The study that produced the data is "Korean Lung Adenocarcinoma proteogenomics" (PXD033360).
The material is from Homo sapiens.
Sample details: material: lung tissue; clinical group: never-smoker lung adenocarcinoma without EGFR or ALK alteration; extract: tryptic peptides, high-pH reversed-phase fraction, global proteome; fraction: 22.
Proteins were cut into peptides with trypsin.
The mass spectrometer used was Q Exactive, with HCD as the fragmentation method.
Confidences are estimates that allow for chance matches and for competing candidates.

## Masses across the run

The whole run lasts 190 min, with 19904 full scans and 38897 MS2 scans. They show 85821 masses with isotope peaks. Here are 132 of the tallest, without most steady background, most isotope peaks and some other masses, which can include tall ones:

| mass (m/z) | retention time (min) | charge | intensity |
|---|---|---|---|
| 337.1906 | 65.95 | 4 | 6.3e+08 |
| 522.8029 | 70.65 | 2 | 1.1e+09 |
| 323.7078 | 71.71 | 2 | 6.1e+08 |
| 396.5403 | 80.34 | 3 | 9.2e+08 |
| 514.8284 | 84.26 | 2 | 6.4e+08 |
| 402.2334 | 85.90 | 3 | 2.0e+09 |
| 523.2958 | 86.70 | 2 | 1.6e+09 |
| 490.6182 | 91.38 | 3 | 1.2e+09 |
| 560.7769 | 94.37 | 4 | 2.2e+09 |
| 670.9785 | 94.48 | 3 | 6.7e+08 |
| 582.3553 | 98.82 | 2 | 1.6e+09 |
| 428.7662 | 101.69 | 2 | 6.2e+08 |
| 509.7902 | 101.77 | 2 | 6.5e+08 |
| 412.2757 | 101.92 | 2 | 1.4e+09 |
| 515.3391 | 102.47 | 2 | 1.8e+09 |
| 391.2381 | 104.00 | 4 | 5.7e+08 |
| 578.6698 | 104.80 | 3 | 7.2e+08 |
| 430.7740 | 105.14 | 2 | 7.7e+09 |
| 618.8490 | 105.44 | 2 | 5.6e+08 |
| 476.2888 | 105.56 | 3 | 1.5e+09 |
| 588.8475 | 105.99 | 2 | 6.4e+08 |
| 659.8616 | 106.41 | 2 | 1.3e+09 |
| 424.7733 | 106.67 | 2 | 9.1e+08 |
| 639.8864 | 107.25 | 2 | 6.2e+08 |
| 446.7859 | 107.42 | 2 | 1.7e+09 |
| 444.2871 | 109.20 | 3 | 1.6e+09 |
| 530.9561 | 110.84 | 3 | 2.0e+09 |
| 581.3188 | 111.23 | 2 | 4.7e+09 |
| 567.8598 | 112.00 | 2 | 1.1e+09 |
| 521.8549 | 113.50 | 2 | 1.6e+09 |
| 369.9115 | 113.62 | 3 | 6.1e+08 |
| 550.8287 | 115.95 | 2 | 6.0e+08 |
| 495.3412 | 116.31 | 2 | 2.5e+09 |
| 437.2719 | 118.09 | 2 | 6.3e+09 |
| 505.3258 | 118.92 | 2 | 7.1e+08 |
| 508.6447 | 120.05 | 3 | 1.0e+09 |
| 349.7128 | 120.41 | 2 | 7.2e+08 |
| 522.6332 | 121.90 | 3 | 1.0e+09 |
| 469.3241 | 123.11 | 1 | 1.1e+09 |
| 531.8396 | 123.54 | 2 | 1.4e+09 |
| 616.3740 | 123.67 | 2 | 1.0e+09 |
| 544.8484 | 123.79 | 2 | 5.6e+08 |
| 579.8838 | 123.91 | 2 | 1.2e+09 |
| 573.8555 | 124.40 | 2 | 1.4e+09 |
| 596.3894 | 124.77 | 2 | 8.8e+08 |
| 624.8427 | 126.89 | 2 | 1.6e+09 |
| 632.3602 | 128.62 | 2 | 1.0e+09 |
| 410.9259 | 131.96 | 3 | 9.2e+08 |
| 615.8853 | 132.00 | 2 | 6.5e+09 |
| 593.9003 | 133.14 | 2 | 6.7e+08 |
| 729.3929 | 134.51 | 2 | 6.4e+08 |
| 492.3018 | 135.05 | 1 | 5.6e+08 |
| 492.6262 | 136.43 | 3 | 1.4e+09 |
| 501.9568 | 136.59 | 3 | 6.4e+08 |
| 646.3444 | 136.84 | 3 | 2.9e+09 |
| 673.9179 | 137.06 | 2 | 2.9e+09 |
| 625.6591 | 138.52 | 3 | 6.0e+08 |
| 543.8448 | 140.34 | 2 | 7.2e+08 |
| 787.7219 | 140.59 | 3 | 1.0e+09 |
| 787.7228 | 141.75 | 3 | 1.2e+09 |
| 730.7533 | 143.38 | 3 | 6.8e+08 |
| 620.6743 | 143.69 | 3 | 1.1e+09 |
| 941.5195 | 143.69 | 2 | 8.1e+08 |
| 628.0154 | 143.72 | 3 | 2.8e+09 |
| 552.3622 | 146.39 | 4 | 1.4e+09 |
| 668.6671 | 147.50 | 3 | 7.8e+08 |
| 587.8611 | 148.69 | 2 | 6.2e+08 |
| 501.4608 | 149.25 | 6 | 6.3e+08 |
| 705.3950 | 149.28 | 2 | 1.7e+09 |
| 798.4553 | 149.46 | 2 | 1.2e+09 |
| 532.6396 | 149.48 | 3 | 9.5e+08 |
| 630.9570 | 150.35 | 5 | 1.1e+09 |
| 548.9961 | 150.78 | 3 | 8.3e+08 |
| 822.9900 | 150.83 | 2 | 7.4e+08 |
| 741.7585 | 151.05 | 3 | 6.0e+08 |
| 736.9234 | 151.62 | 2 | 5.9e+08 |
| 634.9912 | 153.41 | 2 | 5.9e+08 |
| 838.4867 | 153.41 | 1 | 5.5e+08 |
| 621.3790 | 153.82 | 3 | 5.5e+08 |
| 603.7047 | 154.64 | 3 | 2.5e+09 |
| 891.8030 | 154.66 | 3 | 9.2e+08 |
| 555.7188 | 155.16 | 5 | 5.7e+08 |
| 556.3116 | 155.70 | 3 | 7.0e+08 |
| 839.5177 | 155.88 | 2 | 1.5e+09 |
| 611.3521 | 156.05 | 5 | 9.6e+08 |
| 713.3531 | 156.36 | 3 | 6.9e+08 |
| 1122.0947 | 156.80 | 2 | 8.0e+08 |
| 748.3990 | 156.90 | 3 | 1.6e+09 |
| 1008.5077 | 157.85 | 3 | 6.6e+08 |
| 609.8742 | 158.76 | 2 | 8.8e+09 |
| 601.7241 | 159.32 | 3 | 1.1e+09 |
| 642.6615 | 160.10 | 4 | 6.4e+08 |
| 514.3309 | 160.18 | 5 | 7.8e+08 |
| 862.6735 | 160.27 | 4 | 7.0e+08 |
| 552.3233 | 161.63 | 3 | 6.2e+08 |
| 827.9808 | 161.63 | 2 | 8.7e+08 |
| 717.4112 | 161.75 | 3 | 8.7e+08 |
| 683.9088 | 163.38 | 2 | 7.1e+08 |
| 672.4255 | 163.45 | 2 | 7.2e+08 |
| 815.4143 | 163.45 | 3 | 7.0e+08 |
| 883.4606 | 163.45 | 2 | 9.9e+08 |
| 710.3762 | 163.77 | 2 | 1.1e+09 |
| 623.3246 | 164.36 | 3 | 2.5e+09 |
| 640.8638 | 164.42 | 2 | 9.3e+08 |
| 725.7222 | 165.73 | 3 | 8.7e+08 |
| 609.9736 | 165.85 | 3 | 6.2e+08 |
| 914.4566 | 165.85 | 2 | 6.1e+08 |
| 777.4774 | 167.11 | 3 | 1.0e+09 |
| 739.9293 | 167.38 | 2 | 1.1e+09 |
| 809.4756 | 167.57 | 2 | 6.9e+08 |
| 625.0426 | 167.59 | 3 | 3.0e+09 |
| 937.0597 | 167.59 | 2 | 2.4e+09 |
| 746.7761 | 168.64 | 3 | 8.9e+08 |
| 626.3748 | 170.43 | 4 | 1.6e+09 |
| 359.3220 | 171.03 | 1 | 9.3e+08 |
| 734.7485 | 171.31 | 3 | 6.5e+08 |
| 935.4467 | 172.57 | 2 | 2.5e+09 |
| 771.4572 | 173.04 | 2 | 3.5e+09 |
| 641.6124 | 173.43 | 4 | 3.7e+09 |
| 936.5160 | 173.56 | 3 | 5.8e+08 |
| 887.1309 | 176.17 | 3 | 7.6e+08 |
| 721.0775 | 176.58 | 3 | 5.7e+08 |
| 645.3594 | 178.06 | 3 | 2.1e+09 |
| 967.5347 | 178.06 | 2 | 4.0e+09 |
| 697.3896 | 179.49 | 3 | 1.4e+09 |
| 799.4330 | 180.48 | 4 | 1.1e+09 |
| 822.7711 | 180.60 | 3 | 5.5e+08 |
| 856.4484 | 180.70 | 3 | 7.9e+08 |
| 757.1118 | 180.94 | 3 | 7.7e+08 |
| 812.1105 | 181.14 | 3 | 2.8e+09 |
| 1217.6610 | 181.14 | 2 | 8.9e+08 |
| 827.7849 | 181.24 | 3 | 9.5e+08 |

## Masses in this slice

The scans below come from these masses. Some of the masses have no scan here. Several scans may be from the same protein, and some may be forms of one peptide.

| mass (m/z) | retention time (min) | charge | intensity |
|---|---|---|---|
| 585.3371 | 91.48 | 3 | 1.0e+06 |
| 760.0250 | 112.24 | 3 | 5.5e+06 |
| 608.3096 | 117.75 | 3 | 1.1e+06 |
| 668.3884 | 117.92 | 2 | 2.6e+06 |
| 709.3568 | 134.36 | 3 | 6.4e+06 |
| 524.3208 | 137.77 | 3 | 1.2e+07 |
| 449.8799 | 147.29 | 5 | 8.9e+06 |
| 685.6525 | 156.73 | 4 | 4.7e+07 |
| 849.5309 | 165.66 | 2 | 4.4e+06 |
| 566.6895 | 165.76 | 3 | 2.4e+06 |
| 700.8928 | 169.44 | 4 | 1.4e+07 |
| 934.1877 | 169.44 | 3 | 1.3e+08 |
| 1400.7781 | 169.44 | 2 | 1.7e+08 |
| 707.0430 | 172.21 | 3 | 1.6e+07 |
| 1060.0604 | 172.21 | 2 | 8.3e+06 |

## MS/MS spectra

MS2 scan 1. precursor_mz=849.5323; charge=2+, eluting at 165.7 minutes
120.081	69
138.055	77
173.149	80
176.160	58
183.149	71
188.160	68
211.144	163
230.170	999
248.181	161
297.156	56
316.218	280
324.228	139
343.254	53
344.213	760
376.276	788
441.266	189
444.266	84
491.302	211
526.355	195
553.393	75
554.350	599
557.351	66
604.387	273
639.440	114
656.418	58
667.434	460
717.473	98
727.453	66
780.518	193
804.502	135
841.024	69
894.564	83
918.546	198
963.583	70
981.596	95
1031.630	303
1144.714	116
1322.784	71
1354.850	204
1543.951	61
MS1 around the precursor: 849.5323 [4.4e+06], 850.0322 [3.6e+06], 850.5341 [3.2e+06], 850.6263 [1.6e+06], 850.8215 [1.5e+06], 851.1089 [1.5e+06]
Peak assignments:
376.276	y(1)+
491.302	y(2)+
604.387	y(3)+
717.473	y(4)+
804.502	y(5)+
918.546	y(6)+
1031.630	y(7)+
1144.714	y(8)+
1354.850	y(10)+
344.213	b(1)+
441.266	b(2)+
554.350	b(3)+
667.434	b(4)+
780.518	b(5)+
894.564	b(6)+
981.596	b(7)+
1322.784	b(10)+
963.583	b(7)-H2O+
316.218	a(1)+
526.355	a(3)+
639.440	a(4)+
841.024	prec-NH3++
183.149	int. PL-CO
211.144	int. PL
324.228	int. PLI
230.170	tag ion
Matches:
* (tmt)-NPLIINSIIDK(tmt) - 99%

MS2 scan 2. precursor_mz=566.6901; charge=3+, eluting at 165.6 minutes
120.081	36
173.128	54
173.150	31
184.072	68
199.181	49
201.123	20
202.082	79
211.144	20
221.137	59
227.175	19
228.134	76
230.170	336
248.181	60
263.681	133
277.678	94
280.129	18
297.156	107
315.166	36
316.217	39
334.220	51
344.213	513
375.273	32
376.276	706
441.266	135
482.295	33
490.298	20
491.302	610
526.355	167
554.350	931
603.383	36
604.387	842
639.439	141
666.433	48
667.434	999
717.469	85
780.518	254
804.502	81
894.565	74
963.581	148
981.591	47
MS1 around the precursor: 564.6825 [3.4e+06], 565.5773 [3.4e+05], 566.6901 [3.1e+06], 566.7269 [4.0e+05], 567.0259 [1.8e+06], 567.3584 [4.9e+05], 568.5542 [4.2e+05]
Same neutral mass as scan 1, at another charge and at about the same time. Recurring here: scan 1's b(5)+, b(6)+, b(7)+, y(1)+, y(2)+, y(3)+, y(4)+ and y(5)+.
Peak assignments:
376.276	y(1)+
491.302	y(2)+
604.387	y(3)+
717.469	y(4)+
804.502	y(5)+
344.213	b(1)+
441.266	b(2)+
554.350	b(3)+
667.434	b(4)+
780.518	b(5)+
894.565	b(6)+
981.591	b(7)+
963.581	b(7)-H2O+
316.217	a(1)+
526.355	a(3)+
639.439	a(4)+
173.128	int. SI-CO
184.072	int. NS-H2O
199.181	int. LI-CO
201.123	int. SI
202.082	int. NS
211.144	int. PL
227.175	int. LI
228.134	int. IN
297.156	int. INS-H2O
315.166	int. INS
230.170	tag ion
Matches:
* (tmt)-NPLIINSIIDK(tmt) - 99%

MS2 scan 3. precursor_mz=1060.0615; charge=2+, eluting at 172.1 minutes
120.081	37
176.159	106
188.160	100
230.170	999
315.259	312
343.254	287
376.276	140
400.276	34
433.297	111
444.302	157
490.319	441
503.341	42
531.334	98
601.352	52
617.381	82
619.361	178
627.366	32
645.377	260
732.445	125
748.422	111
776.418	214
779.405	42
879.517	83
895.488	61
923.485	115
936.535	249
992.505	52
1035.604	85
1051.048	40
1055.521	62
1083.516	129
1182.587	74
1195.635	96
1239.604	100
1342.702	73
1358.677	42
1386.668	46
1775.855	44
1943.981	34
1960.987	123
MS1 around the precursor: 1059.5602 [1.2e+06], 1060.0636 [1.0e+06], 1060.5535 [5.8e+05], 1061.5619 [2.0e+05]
Peak assignments:
376.276	y(1)+
433.297	y(2)+
490.319	y(3)+
619.361	y(4)+
732.445	y(5)+
879.517	y(6)+
936.535	y(7)+
1035.604	y(8)+
1195.635	y(9)+
1342.702	y(10)+
1775.855	y(14)+
343.254	b(1)+
444.302	b(2)+
531.334	b(3)+
645.377	b(4)+
776.418	b(5)+
923.485	b(6)+
1083.516	b(7)+
1182.587	b(8)+
1239.604	b(9)+
1386.668	b(10)+
601.352	y(4)-H2O+
627.366	b(4)-H2O+
315.259	a(1)+
503.341	a(3)+
617.381	a(4)+
748.422	a(5)+
895.488	a(6)+
1055.521	a(7)+
1358.677	a(10)+
1051.048	prec-NH3++
120.081	imm. F
230.170	tag ion
Matches:
* (tmt)-ITSNMFC(cam)VGFLEGGK(tmt) with an M+1 precursor - 99%

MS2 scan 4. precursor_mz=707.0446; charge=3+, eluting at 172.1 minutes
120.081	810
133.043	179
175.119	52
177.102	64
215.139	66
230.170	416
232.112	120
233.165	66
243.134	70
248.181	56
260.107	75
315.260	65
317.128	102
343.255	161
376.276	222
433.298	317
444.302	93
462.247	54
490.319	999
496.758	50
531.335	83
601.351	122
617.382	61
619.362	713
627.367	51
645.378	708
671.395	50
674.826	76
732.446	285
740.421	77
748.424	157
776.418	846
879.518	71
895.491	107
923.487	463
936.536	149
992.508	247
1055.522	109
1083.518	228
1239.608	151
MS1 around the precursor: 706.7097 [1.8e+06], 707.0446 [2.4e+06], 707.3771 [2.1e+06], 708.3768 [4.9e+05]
Peak assignments:
376.276	y(1)+
433.298	y(2)+
490.319	y(3)+
619.362	y(4)+
732.446	y(5)+
879.518	y(6)+
936.536	y(7)+
343.255	b(1)+
444.302	b(2)+
531.335	b(3)+
645.378	b(4)+
776.418	b(5)+
923.487	b(6)+
1083.518	b(7)+
1239.608	b(9)+
601.351	y(4)-H2O+
627.367	b(4)-H2O+
315.260	a(1)+
617.382	a(4)+
748.424	a(5)+
895.491	a(6)+
1055.522	a(7)+
215.139	int. LE-CO
232.112	int. C(cam)V-CO
243.134	int. LE
260.107	int. C(cam)V
317.128	int. C(cam)VG
120.081	imm. F
133.043	imm. C(cam)
230.170	tag ion
Matches:
* (tmt)-ITSNMFC(cam)VGFLEGGK(tmt) with an M+1 precursor - 99%

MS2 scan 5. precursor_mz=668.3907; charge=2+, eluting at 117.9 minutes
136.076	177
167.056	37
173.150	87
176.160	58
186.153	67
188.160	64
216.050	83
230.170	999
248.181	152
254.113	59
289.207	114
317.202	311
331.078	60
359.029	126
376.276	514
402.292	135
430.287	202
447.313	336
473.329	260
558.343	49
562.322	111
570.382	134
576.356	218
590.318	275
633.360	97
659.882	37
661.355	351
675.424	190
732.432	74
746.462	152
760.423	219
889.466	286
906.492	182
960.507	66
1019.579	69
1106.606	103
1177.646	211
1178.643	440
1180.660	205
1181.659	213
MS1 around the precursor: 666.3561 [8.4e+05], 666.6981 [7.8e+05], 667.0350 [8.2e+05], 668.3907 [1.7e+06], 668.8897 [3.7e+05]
Peak assignments:
376.276	y(1)+
447.313	y(2)+
576.356	y(3)+
675.424	y(4)+
746.462	y(5)+
906.492	y(6)+
1019.579	y(7)+
317.202	b(1)+
430.287	b(2)+
590.318	b(3)+
661.355	b(4)+
760.423	b(5)+
889.466	b(6)+
960.507	b(7)+
558.343	y(3)-H2O+
289.207	a(1)+
402.292	a(2)+
562.322	a(3)+
633.360	a(4)+
732.432	a(5)+
659.882	prec-NH3++
230.170	tag ion
Matches:
* (tmt)-SLC(cam)AVEAK(tmt) - 99%

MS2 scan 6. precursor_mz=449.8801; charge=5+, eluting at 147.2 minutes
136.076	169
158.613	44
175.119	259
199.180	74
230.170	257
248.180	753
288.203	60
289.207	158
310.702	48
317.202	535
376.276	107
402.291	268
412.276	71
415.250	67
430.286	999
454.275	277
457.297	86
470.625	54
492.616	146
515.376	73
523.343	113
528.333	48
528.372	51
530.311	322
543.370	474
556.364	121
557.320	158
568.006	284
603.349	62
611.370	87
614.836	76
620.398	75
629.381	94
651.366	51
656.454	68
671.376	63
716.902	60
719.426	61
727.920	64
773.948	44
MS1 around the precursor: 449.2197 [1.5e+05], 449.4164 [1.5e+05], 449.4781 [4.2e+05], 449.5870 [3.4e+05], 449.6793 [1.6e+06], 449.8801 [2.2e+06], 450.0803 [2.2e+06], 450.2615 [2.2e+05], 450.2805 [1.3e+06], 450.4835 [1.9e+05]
Peak assignments: nothing assigned
Matches: no reliable match

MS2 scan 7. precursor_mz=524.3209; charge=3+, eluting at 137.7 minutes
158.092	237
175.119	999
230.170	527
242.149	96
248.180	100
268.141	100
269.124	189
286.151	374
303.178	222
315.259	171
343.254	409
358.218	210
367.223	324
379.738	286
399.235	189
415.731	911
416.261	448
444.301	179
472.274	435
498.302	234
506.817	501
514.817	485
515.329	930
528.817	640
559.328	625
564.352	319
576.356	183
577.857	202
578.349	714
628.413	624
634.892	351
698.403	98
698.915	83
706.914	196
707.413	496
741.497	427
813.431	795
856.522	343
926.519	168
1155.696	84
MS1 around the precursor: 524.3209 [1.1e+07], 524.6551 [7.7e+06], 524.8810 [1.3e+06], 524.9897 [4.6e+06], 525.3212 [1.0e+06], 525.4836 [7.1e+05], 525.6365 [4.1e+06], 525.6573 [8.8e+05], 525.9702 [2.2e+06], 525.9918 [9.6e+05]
Peak assignments:
175.119	y(1)+
303.178	y(2)+
416.261	y(3)+
515.329	y(4)+
628.413	y(5)+
741.497	y(6)+
856.522	y(7)+
506.817	y(8)++
343.254	b(1)+
444.301	b(2)+
559.328	b(3)+
358.218	b(4)++
415.731	b(5)++
472.274	b(6)++
528.817	b(7)++
1155.696	b(8)+
578.349	b(8)++
634.892	b(9)++
698.915	b(10)++
158.092	y(1)-NH3+
286.151	y(2)-NH3+
399.235	y(3)-NH3+
498.302	y(4)-NH3+
698.403	b(4)-NH3+
813.431	b(5)-NH3+
926.519	b(6)-NH3+
315.259	a(1)+
242.149	int. LQ
230.170	tag ion
Matches:
* (tmt)-LTDRDIIVLQR - 99%

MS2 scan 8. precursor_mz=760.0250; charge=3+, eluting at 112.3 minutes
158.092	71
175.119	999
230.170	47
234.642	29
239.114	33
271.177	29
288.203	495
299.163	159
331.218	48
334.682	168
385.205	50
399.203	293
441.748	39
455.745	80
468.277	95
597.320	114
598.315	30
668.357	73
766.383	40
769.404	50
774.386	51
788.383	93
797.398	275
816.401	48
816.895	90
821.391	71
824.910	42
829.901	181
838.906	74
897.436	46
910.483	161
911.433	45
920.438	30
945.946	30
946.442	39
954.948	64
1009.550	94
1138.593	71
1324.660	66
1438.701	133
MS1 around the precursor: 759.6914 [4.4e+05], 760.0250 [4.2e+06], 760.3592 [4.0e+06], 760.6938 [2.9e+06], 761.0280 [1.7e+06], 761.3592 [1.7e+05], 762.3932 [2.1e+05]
Peak assignments:
175.119	y(1)+
288.203	y(2)+
331.218	b(1)+
468.277	b(2)+
234.642	b(2)++
597.320	b(3)+
299.163	b(3)++
668.357	b(4)+
334.682	b(4)++
797.398	b(5)+
399.203	b(5)++
910.483	b(6)+
455.745	b(6)++
1009.550	b(7)+
1138.593	b(8)+
598.315	b(9)++
1324.660	b(10)+
1438.701	b(11)+
788.383	b(12)++
838.906	b(13)++
920.438	b(14)++
158.092	y(1)-NH3+
271.177	y(2)-NH3+
829.901	b(13)-H2O++
911.433	b(14)-H2O++
769.404	a(5)+
239.114	int. HT
230.170	tag ion
Matches:
* (tmt)-THEAEIVEGENHTYC(triox)IR - 90%

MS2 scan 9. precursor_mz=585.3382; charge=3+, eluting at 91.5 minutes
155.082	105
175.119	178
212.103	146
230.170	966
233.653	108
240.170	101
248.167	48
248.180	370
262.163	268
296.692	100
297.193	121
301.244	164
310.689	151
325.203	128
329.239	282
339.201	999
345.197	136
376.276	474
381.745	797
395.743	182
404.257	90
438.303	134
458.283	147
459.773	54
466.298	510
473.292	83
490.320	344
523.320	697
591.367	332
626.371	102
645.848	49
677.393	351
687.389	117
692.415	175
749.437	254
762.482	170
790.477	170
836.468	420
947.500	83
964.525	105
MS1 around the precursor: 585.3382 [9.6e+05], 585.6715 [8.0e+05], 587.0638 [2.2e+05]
Peak assignments:
376.276	y(1)+
490.320	y(2)+
591.367	y(3)+
692.415	y(4)+
749.437	y(5)+
836.468	y(6)+
964.525	y(7)+
329.239	b(1)+
466.298	b(2)+
233.653	b(2)++
523.320	b(3)+
262.163	b(3)++
310.689	b(4)++
677.393	b(5)+
339.201	b(5)++
790.477	b(6)+
395.743	b(6)++
459.773	b(7)++
473.292	y(2)-NH3+
947.500	y(7)-NH3+
301.244	a(1)+
438.303	a(2)+
762.482	a(6)+
155.082	int. GP
212.103	int. GPG
230.170	tag ion
Matches:
* (tmt)-VHGPGIQSGTTNK(tmt) - 99%

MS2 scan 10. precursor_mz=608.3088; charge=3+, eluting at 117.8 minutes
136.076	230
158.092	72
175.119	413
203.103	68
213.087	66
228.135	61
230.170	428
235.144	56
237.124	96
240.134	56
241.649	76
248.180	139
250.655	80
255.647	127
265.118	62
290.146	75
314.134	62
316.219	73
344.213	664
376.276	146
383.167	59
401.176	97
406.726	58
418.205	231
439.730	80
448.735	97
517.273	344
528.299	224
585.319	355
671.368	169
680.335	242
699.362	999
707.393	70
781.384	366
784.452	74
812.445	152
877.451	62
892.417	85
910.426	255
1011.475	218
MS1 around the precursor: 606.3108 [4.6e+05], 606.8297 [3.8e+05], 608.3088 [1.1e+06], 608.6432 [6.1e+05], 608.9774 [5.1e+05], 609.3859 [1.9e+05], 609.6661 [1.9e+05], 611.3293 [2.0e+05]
Peak assignments:
175.119	y(1)+
290.146	y(2)+
418.205	y(3)+
517.273	y(4)+
680.335	y(5)+
781.384	y(6)+
910.426	y(7)+
1011.475	y(8)+
344.213	b(1)+
528.299	b(3)+
585.319	b(4)+
699.362	b(5)+
812.445	b(6)+
158.092	y(1)-NH3+
401.176	y(3)-NH3+
892.417	y(7)-H2O+
316.219	a(1)+
671.368	a(5)+
784.452	a(6)+
228.135	int. NL
237.124	int. TY-CO
265.118	int. TY
136.076	imm. Y
230.170	tag ion
Matches:
* (tmt)-NPSGNLTETYVQDR - 99%

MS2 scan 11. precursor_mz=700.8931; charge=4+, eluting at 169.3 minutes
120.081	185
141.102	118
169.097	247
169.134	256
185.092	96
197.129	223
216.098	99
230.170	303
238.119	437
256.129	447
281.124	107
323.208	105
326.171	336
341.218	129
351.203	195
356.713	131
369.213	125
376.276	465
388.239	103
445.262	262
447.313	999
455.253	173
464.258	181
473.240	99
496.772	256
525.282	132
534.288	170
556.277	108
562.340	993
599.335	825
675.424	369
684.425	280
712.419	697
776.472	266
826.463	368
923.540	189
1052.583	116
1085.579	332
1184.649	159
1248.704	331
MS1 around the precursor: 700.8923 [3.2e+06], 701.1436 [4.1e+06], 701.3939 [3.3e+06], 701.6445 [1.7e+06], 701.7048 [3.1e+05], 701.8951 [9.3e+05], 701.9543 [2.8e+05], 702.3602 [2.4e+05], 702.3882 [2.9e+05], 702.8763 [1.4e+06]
Peak assignments:
376.276	y(1)+
447.313	y(2)+
562.340	y(3)+
675.424	y(4)+
776.472	y(5)+
923.540	y(6)+
1052.583	y(7)+
1248.704	y(9)+
388.239	b(2)+
445.262	b(3)+
599.335	b(5)+
712.419	b(6)+
826.463	b(7)+
1085.579	b(10)+
1184.649	b(11)+
684.425	a(6)+
141.102	int. PA-CO
169.097	int. PA
169.134	int. VP-CO
197.129	int. VP
216.098	int. NT
238.119	int. PAS-H2O
256.129	int. PAS
326.171	int. PVE
369.213	int. PASL
473.240	int. PVEF
120.081	imm. F
230.170	tag ion
Matches:
* (tmt)-ASGPGLNTTGVPASLPVEFTIDAK(tmt) - 99%

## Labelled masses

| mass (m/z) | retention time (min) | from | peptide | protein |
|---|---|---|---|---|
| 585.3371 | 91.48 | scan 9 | (tmt)-VHGPGIQSGTTNK(tmt) | FLNA |
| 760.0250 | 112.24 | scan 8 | (tmt)-THEAEIVEGENHTYC(triox)IR | FLNA |
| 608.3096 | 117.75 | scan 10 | (tmt)-NPSGNLTETYVQDR | FLNA |
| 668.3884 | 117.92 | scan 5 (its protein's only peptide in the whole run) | (tmt)-SLC(cam)AVEAK(tmt) | NDNF (rests on one peptide) |
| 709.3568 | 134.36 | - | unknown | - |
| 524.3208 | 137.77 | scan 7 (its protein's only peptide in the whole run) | (tmt)-LTDRDIIVLQR | NOSIP (rests on one peptide) |
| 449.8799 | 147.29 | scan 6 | unknown | - |
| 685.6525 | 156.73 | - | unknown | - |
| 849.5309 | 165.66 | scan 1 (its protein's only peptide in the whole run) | (tmt)-NPLIINSIIDK(tmt) | DIMT1 (rests on one peptide) |
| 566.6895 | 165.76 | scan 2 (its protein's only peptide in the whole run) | (tmt)-NPLIINSIIDK(tmt) | DIMT1 (rests on one peptide) |
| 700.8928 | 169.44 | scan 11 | (tmt)-ASGPGLNTTGVPASLPVEFTIDAK(tmt) | FLNA |
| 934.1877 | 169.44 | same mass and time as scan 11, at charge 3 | (tmt)-ASGPGLNTTGVPASLPVEFTIDAK(tmt) | FLNA |
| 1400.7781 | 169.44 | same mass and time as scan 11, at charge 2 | (tmt)-ASGPGLNTTGVPASLPVEFTIDAK(tmt) | FLNA |
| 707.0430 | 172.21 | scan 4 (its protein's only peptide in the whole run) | (tmt)-ITSNMFC(cam)VGFLEGGK(tmt) with an M+1 precursor | PRSS1 (or a close relative) (rests on one peptide) |
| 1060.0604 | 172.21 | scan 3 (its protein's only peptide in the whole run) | (tmt)-ITSNMFC(cam)VGFLEGGK(tmt) with an M+1 precursor | PRSS1 (or a close relative) (rests on one peptide) |

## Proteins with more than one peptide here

- Scans 8, 9, 10 and 11: 4 peptides of Filamin-A (FLNA, P21333). These scans cover residues 1299-1312, 1360-1372, 1550-1573 and 2185-2201 of its 2647 residues.